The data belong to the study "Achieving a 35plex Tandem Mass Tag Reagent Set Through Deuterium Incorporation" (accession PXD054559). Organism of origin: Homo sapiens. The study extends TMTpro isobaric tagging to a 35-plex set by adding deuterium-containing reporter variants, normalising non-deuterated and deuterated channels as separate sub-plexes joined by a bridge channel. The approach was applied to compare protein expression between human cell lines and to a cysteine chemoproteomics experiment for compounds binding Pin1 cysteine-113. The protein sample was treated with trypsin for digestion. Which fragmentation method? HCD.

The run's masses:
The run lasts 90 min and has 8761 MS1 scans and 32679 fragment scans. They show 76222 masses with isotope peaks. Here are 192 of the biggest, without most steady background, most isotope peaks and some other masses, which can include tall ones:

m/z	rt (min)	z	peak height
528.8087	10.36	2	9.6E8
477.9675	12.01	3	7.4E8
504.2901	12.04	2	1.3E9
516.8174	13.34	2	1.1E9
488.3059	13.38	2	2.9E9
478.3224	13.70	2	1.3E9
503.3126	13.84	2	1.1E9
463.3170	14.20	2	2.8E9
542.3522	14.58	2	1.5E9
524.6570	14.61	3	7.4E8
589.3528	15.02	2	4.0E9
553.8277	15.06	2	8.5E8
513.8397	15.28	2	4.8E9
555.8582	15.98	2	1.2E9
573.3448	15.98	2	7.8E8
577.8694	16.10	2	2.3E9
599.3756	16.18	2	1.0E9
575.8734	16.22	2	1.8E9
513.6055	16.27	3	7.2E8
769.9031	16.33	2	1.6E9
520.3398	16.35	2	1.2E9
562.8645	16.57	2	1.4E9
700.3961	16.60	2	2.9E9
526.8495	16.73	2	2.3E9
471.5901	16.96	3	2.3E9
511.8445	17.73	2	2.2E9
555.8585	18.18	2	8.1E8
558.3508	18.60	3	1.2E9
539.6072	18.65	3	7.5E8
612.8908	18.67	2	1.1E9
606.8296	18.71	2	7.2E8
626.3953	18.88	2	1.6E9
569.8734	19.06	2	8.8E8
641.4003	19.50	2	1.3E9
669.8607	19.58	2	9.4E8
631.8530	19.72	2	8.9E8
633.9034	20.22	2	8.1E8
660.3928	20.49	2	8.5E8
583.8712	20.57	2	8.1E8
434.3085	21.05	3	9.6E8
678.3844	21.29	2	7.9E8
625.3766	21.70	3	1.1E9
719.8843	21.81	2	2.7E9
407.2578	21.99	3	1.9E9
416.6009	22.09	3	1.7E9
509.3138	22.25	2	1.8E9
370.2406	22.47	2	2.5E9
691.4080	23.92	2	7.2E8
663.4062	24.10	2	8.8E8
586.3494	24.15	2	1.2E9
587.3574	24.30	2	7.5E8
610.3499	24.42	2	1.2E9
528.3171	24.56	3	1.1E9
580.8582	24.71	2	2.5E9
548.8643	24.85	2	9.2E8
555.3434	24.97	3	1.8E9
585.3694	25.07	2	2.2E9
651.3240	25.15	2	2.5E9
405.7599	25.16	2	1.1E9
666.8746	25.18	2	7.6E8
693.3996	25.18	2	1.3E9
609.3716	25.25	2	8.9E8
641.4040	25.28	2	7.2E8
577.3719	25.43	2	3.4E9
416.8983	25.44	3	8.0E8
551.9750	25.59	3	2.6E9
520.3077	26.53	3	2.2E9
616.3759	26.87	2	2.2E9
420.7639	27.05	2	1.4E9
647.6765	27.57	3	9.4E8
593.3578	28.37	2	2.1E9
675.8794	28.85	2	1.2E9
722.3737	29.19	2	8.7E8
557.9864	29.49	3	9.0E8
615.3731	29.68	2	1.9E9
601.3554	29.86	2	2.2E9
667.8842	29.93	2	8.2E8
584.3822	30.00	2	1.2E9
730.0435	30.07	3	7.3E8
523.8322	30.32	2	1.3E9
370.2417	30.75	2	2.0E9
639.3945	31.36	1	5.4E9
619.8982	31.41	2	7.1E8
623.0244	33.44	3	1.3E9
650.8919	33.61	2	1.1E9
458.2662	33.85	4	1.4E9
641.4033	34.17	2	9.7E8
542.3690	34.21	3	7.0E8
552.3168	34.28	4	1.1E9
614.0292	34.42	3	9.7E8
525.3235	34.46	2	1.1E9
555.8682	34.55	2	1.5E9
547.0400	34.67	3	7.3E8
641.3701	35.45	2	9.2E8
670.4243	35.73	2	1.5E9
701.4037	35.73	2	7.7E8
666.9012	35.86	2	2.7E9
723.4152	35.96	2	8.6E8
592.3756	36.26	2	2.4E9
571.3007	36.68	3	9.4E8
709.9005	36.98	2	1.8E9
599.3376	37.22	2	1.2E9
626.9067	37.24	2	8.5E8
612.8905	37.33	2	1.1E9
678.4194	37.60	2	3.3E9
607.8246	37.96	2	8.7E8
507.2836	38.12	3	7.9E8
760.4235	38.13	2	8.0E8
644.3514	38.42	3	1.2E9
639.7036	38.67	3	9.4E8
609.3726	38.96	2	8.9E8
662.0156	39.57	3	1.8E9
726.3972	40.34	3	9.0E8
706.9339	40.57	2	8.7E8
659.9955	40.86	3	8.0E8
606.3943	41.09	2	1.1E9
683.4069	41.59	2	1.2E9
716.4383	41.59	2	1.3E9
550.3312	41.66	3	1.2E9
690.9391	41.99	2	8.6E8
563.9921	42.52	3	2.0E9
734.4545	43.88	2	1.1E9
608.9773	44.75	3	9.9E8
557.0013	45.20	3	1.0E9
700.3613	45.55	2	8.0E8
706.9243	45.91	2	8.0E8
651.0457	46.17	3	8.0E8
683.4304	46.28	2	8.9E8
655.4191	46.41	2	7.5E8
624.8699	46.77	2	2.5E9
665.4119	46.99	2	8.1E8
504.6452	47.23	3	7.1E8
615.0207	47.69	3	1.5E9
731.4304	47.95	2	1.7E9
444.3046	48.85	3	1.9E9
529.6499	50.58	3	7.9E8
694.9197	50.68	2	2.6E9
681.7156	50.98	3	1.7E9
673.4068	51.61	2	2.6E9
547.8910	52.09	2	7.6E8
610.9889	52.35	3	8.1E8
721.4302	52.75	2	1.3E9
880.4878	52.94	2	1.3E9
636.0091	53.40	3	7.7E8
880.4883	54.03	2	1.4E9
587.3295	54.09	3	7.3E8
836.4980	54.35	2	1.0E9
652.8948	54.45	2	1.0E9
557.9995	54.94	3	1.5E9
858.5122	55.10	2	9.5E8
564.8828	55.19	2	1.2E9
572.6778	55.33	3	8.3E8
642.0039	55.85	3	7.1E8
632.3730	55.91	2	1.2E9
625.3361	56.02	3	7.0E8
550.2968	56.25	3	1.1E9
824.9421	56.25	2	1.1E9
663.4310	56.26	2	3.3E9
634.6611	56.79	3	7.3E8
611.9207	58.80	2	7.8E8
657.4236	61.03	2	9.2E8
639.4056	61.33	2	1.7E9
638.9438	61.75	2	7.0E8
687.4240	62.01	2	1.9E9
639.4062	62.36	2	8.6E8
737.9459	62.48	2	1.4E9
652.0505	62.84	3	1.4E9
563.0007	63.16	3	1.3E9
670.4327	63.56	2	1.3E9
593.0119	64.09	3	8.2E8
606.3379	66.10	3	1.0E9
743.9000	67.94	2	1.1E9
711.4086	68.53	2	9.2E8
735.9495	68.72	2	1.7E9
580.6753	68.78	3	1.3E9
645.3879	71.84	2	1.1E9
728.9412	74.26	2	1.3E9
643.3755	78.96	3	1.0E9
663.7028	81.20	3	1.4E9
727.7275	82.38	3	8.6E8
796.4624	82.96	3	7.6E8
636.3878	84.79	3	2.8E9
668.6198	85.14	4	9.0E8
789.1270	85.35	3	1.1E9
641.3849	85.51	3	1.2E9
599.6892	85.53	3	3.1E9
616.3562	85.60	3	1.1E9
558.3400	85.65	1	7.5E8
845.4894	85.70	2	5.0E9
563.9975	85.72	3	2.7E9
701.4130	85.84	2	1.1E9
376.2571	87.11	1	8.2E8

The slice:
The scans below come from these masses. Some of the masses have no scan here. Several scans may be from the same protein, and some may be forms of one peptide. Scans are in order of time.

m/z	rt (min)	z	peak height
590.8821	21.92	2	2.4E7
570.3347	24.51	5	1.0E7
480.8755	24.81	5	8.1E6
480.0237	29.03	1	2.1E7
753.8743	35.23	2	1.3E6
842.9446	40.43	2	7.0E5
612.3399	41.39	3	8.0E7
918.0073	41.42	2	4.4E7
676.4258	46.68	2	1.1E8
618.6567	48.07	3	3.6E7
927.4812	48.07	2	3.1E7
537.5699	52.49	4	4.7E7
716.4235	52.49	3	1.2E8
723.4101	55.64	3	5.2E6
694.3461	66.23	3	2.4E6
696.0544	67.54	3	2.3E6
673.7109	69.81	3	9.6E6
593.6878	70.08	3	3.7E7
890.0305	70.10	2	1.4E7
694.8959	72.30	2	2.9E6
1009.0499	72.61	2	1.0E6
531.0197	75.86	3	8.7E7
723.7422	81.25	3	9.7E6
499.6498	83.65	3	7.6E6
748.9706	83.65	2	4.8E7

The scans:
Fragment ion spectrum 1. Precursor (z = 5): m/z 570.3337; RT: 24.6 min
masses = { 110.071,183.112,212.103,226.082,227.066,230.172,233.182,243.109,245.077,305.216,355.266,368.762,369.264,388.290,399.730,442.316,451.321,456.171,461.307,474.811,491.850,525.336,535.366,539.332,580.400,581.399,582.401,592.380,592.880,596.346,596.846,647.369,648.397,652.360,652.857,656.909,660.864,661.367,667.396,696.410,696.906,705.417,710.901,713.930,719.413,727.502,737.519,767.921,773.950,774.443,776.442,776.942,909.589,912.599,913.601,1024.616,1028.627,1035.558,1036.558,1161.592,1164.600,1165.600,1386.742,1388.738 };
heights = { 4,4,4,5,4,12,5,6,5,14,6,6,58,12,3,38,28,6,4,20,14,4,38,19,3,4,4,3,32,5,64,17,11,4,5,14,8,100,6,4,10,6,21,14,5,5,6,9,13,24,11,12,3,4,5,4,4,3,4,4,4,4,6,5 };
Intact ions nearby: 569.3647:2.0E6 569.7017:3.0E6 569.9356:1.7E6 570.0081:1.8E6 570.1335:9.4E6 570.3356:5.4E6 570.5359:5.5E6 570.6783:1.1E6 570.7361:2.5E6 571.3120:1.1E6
Explained peaks:
- 451.321: y1
- 442.316: y2^2+
- 491.850: y3^2+
- 535.366: y4^2+
- 592.880: y5^2+
- 656.909: y6^2+
- 713.930: y7^2+
- 737.519: b1
- 369.264: b1^2+
- 474.811: b3^2+
- 539.332: b4^2+
- 596.846: b5^2+
- 661.367: b6^2+
- 710.901: b7^2+
- 767.921: b8^2+
- 648.397: y6-NH3^2+
- 705.417: y7-NH3^2+
- 652.360: b6-H2O^2+
- 652.857: b6-NH3^2+
- 212.103: int(PN)
- 227.066: int(ED-H2O)
- 243.109: int(NQ)
- 245.077: int(ED)
- 456.171: int(PNED)
- 305.216: whole tag
Likeliest peptide: (tmtpro)-K(tmtpro)PNEDEVNQDSVK(tmtpro)K(tmtpro) as its M+1 isotope
Confidence in the match: high, 99%

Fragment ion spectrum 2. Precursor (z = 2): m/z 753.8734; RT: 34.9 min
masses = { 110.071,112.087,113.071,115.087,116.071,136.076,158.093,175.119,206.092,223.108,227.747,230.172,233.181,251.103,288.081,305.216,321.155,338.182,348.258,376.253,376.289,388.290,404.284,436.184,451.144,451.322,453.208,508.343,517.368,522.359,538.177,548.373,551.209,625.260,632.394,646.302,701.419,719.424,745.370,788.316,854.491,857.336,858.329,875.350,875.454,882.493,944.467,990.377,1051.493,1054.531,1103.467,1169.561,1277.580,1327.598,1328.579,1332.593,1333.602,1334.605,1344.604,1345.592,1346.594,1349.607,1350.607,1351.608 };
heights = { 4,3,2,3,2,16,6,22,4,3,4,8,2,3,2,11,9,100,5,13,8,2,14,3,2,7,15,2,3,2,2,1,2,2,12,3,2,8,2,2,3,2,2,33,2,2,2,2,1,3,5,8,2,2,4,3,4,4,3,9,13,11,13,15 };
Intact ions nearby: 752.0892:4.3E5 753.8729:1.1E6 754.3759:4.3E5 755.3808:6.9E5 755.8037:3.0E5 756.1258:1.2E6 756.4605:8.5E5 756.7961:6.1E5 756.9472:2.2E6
Explained peaks:
- 175.119: y1
- 338.182: y2
- 453.208: y3
- 625.260: y5
- 788.316: y6
- 875.350: y7
- 990.377: y8
- 1103.467: y9
- 404.284: b1
- 517.368: b2
- 632.394: b3
- 719.424: b4
- 882.493: b5
- 1054.531: b7
- 1169.561: b8
- 158.093: y1-NH3
- 321.155: y2-NH3
- 436.184: y3-NH3
- 551.209: y4-NH3
- 857.336: y7-H2O
- 858.329: y7-NH3
- 701.419: b4-H2O
- 376.289: a1
- 854.491: a5
- 745.370: precursor-NH3^2+
- 223.108: int(SY-CO)
- 251.103: int(SY)
- 288.081: int(GDD)
- 451.144: int(YGDD)
- 112.087: Imm-R-NH3
- 136.076: Imm-Y
- 305.216: whole tag
Likeliest peptide: (tmtpro)-VLDSYGDDYR
Confidence in the match: high, 99%

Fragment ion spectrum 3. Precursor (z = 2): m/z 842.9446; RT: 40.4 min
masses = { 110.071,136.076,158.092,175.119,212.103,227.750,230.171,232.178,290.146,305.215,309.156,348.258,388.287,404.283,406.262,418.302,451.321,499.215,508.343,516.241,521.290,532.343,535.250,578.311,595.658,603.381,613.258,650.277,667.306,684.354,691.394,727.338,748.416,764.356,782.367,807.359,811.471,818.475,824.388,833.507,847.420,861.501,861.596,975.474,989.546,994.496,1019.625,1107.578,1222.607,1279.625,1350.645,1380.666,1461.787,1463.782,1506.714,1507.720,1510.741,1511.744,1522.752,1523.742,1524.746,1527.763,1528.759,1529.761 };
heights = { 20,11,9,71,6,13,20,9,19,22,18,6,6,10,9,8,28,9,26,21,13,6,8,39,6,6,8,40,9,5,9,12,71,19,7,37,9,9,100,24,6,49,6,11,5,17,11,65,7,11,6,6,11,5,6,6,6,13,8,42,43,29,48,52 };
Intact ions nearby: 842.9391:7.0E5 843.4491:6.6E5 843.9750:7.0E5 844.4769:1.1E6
Explained peaks:
- 175.119: y1
- 290.146: y2
- 516.241: y4
- 727.338: y6
- 824.388: y7
- 994.496: y9
- 1107.578: y10
- 1222.607: y11
- 1279.625: y12
- 406.262: b1
- 578.311: b3
- 691.394: b4
- 748.416: b5
- 861.501: b6
- 158.092: y1-NH3
- 499.215: y4-NH3
- 613.258: y5-NH3
- 807.359: y7-NH3
- 833.507: a6
- 212.103: int(PN)
- 309.156: int(PPN)
- 535.250: int(PPNPE)
- 650.277: int(PPNPED)
- 305.215: whole tag
Likeliest peptide: (tmtpro)-TGDLGIPPNPEDR
Confidence in the match: high, 99%

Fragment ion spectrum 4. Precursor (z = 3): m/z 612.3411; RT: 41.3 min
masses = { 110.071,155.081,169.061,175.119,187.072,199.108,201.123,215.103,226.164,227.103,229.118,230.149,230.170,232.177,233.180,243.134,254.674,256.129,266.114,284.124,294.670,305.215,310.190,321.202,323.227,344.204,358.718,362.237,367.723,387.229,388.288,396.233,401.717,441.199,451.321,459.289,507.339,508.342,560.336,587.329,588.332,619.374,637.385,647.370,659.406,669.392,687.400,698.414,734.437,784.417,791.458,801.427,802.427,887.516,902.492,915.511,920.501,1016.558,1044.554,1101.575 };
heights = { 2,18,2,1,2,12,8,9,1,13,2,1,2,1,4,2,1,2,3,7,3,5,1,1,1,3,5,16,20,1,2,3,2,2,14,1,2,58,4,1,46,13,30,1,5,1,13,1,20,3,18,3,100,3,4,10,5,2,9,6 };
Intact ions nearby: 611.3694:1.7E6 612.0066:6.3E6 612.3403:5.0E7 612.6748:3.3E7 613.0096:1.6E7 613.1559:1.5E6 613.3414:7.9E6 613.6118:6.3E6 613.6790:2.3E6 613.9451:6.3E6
Explained peaks:
- 451.321: y1
- 226.164: y1^2+
- 508.342: y2
- 254.674: y2^2+
- 637.385: y3
- 734.437: y4
- 367.723: y4^2+
- 791.458: y5
- 396.233: y5^2+
- 920.501: y6
- 362.237: b1
- 459.289: b2
- 588.332: b3
- 687.400: b4
- 802.427: b5
- 915.511: b6
- 1044.554: b7
- 1101.575: b8
- 619.374: y3-H2O
- 310.190: y3-H2O^2+
- 358.718: y4-H2O^2+
- 387.229: y5-H2O^2+
- 902.492: y6-H2O
- 1016.558: y7-NH3
- 669.392: b4-H2O
- 784.417: b5-H2O
- 560.336: a3
- 659.406: a4
- 887.516: a6
- 155.081: int(GP)
- 169.061: int(EG-H2O)
- 187.072: int(EG)
- 199.108: int(PE-CO)
- 201.123: int(EV-CO)
- 215.103: int(VD)
- 227.103: int(PE)
- 229.118: int(EV)
- 243.134: int(IE)
- 266.114: int(EGP-H2O)
- 284.124: int(EGP)
- 441.199: int(PEVD)
- 305.215: whole tag
Likeliest peptide: (tmtpro)-GPEVDIEGPEGK(tmtpro)
Confidence in the match: high, 99%

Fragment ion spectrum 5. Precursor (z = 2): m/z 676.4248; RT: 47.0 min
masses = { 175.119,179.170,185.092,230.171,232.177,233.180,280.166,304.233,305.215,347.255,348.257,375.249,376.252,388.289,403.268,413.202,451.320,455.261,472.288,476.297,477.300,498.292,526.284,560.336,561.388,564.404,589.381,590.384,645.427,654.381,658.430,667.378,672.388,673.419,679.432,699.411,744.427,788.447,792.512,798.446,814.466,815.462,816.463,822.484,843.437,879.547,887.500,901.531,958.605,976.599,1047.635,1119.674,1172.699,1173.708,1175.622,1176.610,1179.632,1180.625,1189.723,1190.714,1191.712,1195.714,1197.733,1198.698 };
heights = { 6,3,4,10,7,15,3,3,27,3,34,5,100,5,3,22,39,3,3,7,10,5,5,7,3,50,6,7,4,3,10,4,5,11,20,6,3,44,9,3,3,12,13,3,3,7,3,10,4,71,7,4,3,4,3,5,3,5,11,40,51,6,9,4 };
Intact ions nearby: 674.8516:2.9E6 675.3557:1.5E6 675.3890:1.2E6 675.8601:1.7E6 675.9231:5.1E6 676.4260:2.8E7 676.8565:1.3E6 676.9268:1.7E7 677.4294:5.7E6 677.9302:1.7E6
Explained peaks:
- 451.320: y1
- 564.404: y2
- 679.432: y3
- 792.512: y4
- 879.547: y5
- 976.599: y6
- 376.252: b1
- 560.336: b3
- 673.419: b4
- 788.447: b5
- 901.531: b6
- 348.257: a1
- 645.427: a4
- 185.092: int(PS)
- 413.202: int(PSLD)
- 526.284: int(PSLDI)
- 305.215: whole tag
Likeliest peptide: (tmtpro)-APSLDIK(tmtpro)
Confidence in the match: high, 99%

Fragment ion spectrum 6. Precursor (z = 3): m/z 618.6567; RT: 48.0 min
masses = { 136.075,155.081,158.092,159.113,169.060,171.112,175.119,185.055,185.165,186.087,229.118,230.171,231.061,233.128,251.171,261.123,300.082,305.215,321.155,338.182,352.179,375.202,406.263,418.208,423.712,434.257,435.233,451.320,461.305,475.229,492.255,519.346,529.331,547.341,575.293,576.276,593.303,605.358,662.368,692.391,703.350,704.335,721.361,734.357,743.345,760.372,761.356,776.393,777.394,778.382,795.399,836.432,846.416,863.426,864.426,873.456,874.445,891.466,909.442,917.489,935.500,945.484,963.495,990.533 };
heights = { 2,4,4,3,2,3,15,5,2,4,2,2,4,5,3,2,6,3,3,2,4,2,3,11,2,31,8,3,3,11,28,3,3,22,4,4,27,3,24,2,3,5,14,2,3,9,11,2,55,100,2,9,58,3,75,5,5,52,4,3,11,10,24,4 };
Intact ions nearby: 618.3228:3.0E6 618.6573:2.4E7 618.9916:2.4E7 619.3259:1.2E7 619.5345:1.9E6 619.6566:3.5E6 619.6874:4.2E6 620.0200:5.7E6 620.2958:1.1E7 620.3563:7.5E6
Explained peaks:
- 175.119: y1
- 338.182: y2
- 435.233: y3
- 492.255: y4
- 593.303: y5
- 721.361: y6
- 778.382: y7
- 891.466: y8
- 990.533: y9
- 434.257: b1
- 547.341: b2
- 662.368: b3
- 777.394: b4
- 864.426: b5
- 963.495: b6
- 158.092: y1-NH3
- 321.155: y2-NH3
- 418.208: y3-NH3
- 475.229: y4-NH3
- 575.293: y5-H2O
- 576.276: y5-NH3
- 703.350: y6-H2O
- 704.335: y6-NH3
- 352.179: y6-H2O^2+
- 760.372: y7-H2O
- 761.356: y7-NH3
- 873.456: y8-H2O
- 874.445: y8-NH3
- 529.331: b2-H2O
- 846.416: b5-H2O
- 945.484: b6-H2O
- 406.263: a1
- 519.346: a2
- 836.432: a5
- 935.500: a6
- 155.081: int(GP)
- 171.112: int(LG)
- 186.087: int(GQ)
- 229.118: int(ID)
- 231.061: int(DD)
- 233.128: int(PY-CO)
- 261.123: int(PY)
- 136.075: Imm-Y
- 305.215: whole tag
Likeliest peptide: (tmtpro)-EIDDSVLGQTGPYR
Confidence in the match: high, 99%

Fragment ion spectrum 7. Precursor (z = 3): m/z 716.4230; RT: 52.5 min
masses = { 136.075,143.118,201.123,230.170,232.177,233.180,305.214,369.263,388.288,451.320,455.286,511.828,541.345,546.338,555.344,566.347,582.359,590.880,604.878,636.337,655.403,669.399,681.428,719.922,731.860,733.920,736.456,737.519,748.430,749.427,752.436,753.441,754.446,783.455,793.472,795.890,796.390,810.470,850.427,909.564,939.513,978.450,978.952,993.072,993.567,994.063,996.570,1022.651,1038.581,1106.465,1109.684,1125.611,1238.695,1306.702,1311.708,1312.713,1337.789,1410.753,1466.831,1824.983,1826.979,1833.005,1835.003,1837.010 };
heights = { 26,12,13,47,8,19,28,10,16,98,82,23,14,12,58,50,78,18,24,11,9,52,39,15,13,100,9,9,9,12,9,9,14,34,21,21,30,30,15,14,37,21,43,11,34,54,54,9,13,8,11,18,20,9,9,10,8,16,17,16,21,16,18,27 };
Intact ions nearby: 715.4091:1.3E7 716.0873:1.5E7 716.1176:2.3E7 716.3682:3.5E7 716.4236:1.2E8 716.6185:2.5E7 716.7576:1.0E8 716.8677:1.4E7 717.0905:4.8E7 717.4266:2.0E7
Explained peaks:
- 451.320: y1
- 582.359: y2
- 681.428: y3
- 810.470: y4
- 939.513: y5
- 1038.581: y6
- 1125.611: y7
- 1238.695: y8
- 1410.753: y10
- 737.519: b1
- 369.263: b1^2+
- 909.564: b3
- 455.286: b3^2+
- 1022.651: b4
- 511.828: b4^2+
- 1109.684: b5
- 555.344: b5^2+
- 604.878: b6^2+
- 1337.789: b7
- 669.399: b7^2+
- 1466.831: b8
- 733.920: b8^2+
- 783.455: b9^2+
- 546.338: b5-H2O^2+
- 201.123: int(LS)
- 305.214: whole tag
Likeliest peptide: (tmtpro)-K(tmtpro)GDLSVEEVMK(tmtpro)
Confidence in the match: high, 99%

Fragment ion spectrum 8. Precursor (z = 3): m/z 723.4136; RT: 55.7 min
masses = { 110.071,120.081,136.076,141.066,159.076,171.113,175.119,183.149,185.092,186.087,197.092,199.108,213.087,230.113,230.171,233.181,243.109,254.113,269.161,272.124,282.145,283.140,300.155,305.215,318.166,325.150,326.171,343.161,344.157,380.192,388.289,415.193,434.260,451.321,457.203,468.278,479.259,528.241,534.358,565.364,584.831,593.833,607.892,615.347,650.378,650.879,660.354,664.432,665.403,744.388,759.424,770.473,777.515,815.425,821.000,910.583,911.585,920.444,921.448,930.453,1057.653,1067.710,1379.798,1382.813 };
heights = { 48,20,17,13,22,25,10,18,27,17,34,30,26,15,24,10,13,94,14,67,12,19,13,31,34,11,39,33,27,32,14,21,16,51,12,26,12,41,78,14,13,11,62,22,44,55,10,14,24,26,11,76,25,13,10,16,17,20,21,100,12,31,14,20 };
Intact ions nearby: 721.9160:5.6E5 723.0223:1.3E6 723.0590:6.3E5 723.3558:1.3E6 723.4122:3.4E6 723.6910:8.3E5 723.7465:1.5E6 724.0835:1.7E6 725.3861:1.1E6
Explained peaks:
- 451.321: y1
- 1067.710: y4
- 534.358: y4^2+
- 607.892: y5^2+
- 665.403: y6^2+
- 770.473: y8^2+
- 821.000: y9^2+
- 272.124: b3
- 343.161: b4
- 457.203: b5
- 528.241: b6
- 197.092: b2-H2O
- 254.113: b3-H2O
- 325.150: b4-H2O
- 230.113: int(TGA)
- 243.109: int(GAN)
- 326.171: int(PLD)
- 344.157: int(TGAN)
- 120.081: Imm-F
- 305.215: whole tag
Likeliest peptide: (ac)-ATGANATPLDFPSK(tmtpro)K(tmtpro)
Confidence in the match: high, 99%
Looks chimeric with: (tmtpro)-YFEADPPGQVAASPDPTT, 3+, precursor 723.02. Ions: y3 318.166, b2 615.347, b3 744.388, b4 815.425, b5 930.453

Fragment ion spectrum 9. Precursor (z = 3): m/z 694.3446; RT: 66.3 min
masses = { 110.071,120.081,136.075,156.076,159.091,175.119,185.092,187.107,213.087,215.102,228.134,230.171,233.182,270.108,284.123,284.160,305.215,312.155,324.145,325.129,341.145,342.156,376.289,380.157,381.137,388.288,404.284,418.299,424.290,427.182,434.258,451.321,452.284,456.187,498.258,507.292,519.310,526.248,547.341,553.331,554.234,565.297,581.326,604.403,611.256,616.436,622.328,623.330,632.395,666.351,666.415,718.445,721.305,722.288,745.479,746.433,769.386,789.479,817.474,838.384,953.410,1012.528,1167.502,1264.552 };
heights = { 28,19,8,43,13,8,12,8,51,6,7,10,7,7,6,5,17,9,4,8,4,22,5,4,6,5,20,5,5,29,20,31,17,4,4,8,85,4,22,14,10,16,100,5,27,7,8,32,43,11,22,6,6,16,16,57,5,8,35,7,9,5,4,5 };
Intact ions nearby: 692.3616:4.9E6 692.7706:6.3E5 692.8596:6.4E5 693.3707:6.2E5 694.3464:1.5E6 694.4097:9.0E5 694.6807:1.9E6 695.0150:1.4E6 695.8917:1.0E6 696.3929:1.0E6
Explained peaks:
- 156.076: y1
- 342.156: y2
- 554.234: y4
- 611.256: y5
- 838.384: y7
- 953.410: y8
- 1167.502: y10
- 1264.552: y11
- 404.284: b1
- 519.310: b2
- 632.395: b3
- 746.433: b4
- 817.474: b5
- 324.145: y2-H2O
- 721.305: y6-H2O
- 722.288: y6-NH3
- 1012.528: b7-NH3
- 376.289: a1
- 604.403: a3
- 718.445: a4
- 789.479: a5
- 185.092: int(PD-CO)
- 187.107: int(DV-CO)
- 213.087: int(PD)
- 215.102: int(DV)
- 228.134: int(IN)
- 270.108: int(GPD)
- 284.123: int(APD)
- 312.155: int(PDV)
- 427.182: int(PDVD)
- 456.187: int(GPDW)
- 526.248: int(PDVDV)
- 110.071: Imm-H
- 159.091: Imm-W
- 305.215: whole tag
Likeliest peptide: (tmtpro)-VDINAPDVDVQGPDWH
Confidence in the match: high, 99%

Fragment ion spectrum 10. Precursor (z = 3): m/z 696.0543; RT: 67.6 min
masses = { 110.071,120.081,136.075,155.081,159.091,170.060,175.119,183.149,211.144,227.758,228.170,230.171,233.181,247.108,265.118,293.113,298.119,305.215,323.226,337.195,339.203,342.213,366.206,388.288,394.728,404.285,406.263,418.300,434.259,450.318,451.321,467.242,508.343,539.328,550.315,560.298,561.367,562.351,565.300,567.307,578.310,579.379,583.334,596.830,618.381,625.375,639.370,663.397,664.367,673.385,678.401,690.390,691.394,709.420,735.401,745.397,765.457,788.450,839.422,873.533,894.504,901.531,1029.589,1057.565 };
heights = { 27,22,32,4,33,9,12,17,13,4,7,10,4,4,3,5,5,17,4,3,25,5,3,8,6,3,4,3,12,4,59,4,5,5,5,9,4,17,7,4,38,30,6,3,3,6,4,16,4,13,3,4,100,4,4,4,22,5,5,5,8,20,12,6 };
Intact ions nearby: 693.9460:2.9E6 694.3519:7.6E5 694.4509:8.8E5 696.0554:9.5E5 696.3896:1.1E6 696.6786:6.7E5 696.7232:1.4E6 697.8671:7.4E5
Explained peaks:
- 451.321: y1
- 579.379: y2
- 765.457: y3
- 894.504: y4
- 1057.565: y5
- 434.259: b1
- 578.310: b3
- 691.394: b4
- 788.450: b5
- 901.531: b6
- 1029.589: b7
- 561.367: y2-H2O
- 562.351: y2-NH3
- 560.298: b3-H2O
- 673.385: b4-H2O
- 406.263: a1
- 550.315: a3
- 663.397: a4
- 873.533: a6
- 183.149: int(LP-CO)
- 211.144: int(LP)
- 265.118: int(YE-CO)
- 293.113: int(YE)
- 339.203: int(PLQ)
- 136.075: Imm-Y
- 159.091: Imm-W
- 305.215: whole tag
Likeliest peptide: (tmtpro)-EGSLPLQYEWQK(tmtpro)
Confidence in the match: high, 99%

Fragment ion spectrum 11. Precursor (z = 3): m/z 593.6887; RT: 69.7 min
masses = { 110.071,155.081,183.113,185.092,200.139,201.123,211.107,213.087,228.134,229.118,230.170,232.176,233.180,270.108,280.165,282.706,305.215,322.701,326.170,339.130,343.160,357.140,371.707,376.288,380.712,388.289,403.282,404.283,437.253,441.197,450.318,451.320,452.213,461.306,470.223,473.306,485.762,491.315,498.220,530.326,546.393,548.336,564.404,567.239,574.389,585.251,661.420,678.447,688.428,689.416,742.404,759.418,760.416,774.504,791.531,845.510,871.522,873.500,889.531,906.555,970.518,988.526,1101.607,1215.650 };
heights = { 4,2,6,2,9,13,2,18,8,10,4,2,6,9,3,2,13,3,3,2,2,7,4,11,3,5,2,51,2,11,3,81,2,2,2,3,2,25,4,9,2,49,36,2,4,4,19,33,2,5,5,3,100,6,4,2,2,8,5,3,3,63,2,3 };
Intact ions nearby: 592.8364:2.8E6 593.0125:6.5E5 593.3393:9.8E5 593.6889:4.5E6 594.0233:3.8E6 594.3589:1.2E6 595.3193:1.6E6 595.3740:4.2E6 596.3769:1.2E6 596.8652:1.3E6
Explained peaks:
- 451.320: y1
- 564.404: y2
- 282.706: y2^2+
- 678.447: y3
- 791.531: y4
- 906.555: y5
- 404.283: b1
- 491.315: b2
- 548.336: b3
- 760.416: b5
- 873.500: b6
- 988.526: b7
- 1101.607: b8
- 1215.650: b9
- 546.393: y2-H2O
- 661.420: y3-NH3
- 774.504: y4-NH3
- 889.531: y5-NH3
- 473.306: b2-H2O
- 530.326: b3-H2O
- 742.404: b5-H2O
- 970.518: b7-H2O
- 376.288: a1
- 845.510: a6
- 155.081: int(GP)
- 185.092: int(PD-CO)
- 200.139: int(LN-CO)
- 201.123: int(DL-CO)
- 213.087: int(PD)
- 228.134: int(LN)
- 229.118: int(DL)
- 270.108: int(GPD)
- 326.170: int(PDL)
- 343.160: int(DLN)
- 357.140: int(SGPD)
- 441.197: int(PDLD)
- 305.215: whole tag
Likeliest peptide: (tmtpro)-VSGPDLDLNLK(tmtpro)
Confidence in the match: high, 99%

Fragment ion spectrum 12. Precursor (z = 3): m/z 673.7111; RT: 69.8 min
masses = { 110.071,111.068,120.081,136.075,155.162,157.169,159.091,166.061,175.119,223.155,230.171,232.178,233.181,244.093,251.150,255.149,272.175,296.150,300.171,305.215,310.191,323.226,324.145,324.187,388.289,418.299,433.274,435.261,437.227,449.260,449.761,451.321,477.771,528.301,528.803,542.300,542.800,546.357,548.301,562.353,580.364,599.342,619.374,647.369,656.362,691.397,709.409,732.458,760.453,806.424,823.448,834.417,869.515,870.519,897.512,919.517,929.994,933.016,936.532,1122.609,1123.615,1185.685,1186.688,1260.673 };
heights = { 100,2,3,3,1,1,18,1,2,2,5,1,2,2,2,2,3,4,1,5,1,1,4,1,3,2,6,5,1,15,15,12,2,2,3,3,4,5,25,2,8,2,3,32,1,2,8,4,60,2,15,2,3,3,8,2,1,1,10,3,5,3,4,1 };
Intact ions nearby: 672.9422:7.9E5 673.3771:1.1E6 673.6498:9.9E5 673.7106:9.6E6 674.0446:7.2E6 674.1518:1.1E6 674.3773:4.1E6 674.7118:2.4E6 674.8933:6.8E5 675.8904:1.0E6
Explained peaks:
- 451.321: y1
- 580.364: y2
- 709.409: y3
- 823.448: y4
- 936.532: y5
- 1122.609: y6
- 433.274: b1
- 548.301: b2
- 647.369: b3
- 760.453: b4
- 897.512: b5
- 449.260: b5^2+
- 542.300: b6^2+
- 562.353: y2-H2O
- 691.397: y3-H2O
- 806.424: y4-NH3
- 619.374: a3
- 732.458: a4
- 869.515: a5
- 223.155: int(LH-CO)
- 244.093: int(NE)
- 251.150: int(LH)
- 272.175: int(WL-CO)
- 296.150: int(HW-CO)
- 300.171: int(WL)
- 324.145: int(HW)
- 437.227: int(LHW)
- 110.071: Imm-H
- 159.091: Imm-W
- 305.215: whole tag
- 449.761: b5^2+ isotope
- 870.519: a5 isotope
Likeliest peptide: (tmtpro)-QDVLHWLNEEK(tmtpro)
Confidence in the match: high, 99%

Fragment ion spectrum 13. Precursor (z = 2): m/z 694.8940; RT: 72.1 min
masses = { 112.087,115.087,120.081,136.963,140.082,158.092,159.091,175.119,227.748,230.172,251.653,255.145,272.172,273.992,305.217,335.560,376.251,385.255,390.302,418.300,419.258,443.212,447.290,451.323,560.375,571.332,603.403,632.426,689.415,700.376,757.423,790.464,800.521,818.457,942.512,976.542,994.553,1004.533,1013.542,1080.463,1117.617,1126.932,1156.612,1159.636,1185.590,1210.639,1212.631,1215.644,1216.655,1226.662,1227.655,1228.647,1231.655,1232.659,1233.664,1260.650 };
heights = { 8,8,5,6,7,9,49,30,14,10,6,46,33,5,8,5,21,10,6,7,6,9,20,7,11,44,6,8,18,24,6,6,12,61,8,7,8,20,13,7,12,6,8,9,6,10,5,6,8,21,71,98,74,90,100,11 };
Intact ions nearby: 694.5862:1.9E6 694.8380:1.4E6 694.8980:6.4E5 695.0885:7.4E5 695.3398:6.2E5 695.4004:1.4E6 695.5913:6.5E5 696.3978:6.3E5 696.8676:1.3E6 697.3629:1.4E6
Explained peaks:
- 175.119: y1
- 272.172: y2
- 385.255: y3
- 571.332: y4
- 700.376: y5
- 942.512: y7
- 1013.542: y8
- 376.251: b1
- 447.290: b2
- 560.375: b3
- 689.415: b4
- 818.457: b5
- 1004.533: b6
- 1117.617: b7
- 158.092: y1-NH3
- 255.145: y2-NH3
- 790.464: a5
- 976.542: a6
- 443.212: int(ALEE)
- 112.087: Imm-R-NH3
- 159.091: Imm-W
- 305.217: whole tag
Likeliest peptide: (tmtpro)-AALEEWLPR
Confidence in the match: high, 99%

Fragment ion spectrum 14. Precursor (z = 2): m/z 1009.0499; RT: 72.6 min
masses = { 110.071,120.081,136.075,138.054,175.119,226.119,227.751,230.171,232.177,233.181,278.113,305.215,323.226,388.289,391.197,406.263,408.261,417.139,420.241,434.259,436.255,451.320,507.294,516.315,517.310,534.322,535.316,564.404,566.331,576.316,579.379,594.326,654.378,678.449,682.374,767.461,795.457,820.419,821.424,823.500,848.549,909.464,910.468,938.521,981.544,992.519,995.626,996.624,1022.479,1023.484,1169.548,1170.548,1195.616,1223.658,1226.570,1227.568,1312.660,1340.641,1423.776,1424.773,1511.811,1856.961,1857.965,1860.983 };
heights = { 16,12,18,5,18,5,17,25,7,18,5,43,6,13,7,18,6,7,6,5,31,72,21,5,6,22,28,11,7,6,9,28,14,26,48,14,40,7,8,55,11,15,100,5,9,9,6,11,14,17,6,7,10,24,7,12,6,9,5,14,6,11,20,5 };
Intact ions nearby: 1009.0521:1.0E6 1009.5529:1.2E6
Explained peaks:
- 451.320: y1
- 564.404: y2
- 678.449: y3
- 848.549: y5
- 995.626: y6
- 1423.776: y10
- 436.255: b1
- 507.294: b2
- 594.326: b3
- 820.419: b5
- 1022.479: b7
- 1169.548: b8
- 1226.570: b9
- 576.316: b3-H2O
- 408.261: a1
- 566.331: a3
- 120.081: Imm-F
- 305.215: whole tag
- 1023.484: b7 isotope
- 1170.548: b8 isotope
Likeliest peptide: (tmtpro)-MASPESDFGINLK(tmtpro)
Confidence in the match: high, 99%

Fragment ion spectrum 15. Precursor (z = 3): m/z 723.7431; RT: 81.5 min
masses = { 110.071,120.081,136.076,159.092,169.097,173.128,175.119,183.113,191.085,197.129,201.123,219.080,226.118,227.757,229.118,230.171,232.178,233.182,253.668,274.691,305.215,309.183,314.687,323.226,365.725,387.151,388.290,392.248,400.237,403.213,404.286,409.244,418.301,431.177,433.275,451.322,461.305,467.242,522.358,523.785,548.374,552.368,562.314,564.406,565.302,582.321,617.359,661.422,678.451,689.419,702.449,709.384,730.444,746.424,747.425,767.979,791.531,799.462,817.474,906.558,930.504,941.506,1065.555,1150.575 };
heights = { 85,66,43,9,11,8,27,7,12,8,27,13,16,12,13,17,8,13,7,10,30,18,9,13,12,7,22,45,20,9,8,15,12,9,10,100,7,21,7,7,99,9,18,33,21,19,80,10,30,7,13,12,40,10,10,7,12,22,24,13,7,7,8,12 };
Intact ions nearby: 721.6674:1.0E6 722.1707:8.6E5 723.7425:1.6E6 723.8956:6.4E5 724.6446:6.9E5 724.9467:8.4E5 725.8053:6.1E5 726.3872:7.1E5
Explained peaks:
- 451.322: y1
- 564.406: y2
- 678.451: y3
- 791.531: y4
- 906.558: y5
- 392.248: b1
- 617.359: b3
- 730.444: b4
- 817.474: b5
- 1150.575: b8
- 661.422: y3-NH3
- 799.462: b5-H2O
- 930.504: b6-H2O
- 461.305: a2
- 702.449: a4
- 431.177: int(SDID)
- 305.215: whole tag
Likeliest peptide: (tmtpro)-SPQISMSDIDLNLK(tmtpro)
Confidence in the match: high, 99%

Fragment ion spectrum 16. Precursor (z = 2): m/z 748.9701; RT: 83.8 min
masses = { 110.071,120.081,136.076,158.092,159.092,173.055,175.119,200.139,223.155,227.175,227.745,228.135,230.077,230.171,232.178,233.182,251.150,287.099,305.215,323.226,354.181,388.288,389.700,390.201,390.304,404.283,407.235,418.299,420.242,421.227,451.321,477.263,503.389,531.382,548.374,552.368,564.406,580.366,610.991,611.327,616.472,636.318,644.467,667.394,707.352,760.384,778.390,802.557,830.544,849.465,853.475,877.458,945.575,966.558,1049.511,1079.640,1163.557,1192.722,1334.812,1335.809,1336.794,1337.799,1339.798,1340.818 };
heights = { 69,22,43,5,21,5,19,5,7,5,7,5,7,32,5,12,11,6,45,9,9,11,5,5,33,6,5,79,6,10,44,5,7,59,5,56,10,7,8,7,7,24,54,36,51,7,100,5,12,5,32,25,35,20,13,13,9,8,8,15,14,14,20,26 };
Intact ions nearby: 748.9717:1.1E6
Explained peaks:
- 451.321: y1
- 552.368: y2
- 667.394: y3
- 853.475: y4
- 966.558: y5
- 1079.640: y6
- 418.299: b1
- 531.382: b2
- 644.467: b3
- 830.544: b4
- 945.575: b5
- 390.304: a1
- 503.389: a2
- 616.472: a3
- 802.557: a4
- 227.175: int(LL)
- 159.092: Imm-W
- 305.215: whole tag
Likeliest peptide: (tmtpro)-LLLWDTK(tmtpro)
Confidence in the match: high, 99%

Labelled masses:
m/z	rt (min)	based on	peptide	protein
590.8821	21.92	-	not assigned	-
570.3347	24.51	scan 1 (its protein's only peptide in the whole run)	(tmtpro)-K(tmtpro)PNEDEVNQDSVK(tmtpro)K(tmtpro) as its M+1 isotope	KIAA1143 (rests on one peptide)
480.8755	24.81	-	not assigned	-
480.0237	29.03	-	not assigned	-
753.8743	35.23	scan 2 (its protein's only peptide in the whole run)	(tmtpro)-VLDSYGDDYR	TFPT (rests on one peptide)
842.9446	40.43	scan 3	(tmtpro)-TGDLGIPPNPEDR	SF1
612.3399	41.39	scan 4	(tmtpro)-GPEVDIEGPEGK(tmtpro)	AHNAK
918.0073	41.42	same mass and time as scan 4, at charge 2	(tmtpro)-GPEVDIEGPEGK(tmtpro)	AHNAK
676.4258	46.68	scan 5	(tmtpro)-APSLDIK(tmtpro)	AHNAK
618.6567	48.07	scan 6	(tmtpro)-EIDDSVLGQTGPYR	TIMM44
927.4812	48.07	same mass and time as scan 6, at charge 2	(tmtpro)-EIDDSVLGQTGPYR	TIMM44
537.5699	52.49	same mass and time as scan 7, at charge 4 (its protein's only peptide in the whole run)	(tmtpro)-K(tmtpro)GDLSVEEVMK(tmtpro)	KIAA1143 (rests on one peptide)
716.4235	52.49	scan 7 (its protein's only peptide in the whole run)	(tmtpro)-K(tmtpro)GDLSVEEVMK(tmtpro)	KIAA1143 (rests on one peptide)
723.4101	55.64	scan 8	(ac)-ATGANATPLDFPSK(tmtpro)K(tmtpro)	SF1
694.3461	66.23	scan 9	(tmtpro)-VDINAPDVDVQGPDWH	AHNAK
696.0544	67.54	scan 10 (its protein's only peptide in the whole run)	(tmtpro)-EGSLPLQYEWQK(tmtpro)	CXADR (rests on one peptide)
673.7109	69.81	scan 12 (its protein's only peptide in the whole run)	(tmtpro)-QDVLHWLNEEK(tmtpro)	PPP6R2 (rests on one peptide)
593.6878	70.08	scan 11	(tmtpro)-VSGPDLDLNLK(tmtpro)	AHNAK
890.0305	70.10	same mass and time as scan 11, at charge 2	(tmtpro)-VSGPDLDLNLK(tmtpro)	AHNAK
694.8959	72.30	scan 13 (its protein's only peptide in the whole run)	(tmtpro)-AALEEWLPR	NTHL1 (rests on one peptide)
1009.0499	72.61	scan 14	(tmtpro)-MASPESDFGINLK(tmtpro)	AHNAK
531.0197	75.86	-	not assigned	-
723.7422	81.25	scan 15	(tmtpro)-SPQISMSDIDLNLK(tmtpro)	AHNAK
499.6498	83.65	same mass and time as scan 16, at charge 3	(tmtpro)-LLLWDTK(tmtpro)	WDR91 (or a close relative)
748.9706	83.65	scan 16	(tmtpro)-LLLWDTK(tmtpro)	WDR91 (or a close relative)

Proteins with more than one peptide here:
- Scans 1 and 7: 2 peptides of Uncharacterized protein KIAA1143 (KIAA1143, Q96AT1). These scans cover residues 64-74 and 120-133 of its 154 residues.
- Scans 3 and 8: 2 peptides of Splicing factor 1 (SF1, Q15637). These scans cover residues 2-16 and 67-79 of its 639 residues.
- Scans 4, 5, 9, 11, 14 and 15: 6 peptides of Neuroblast differentiation-associated protein AHNAK (AHNAK, Q09666). These scans cover residues 3132-3147, 3324-3330, 4490-4501, 4516-4529, 5297-5307 and 5550-5562 of its 5890 residues.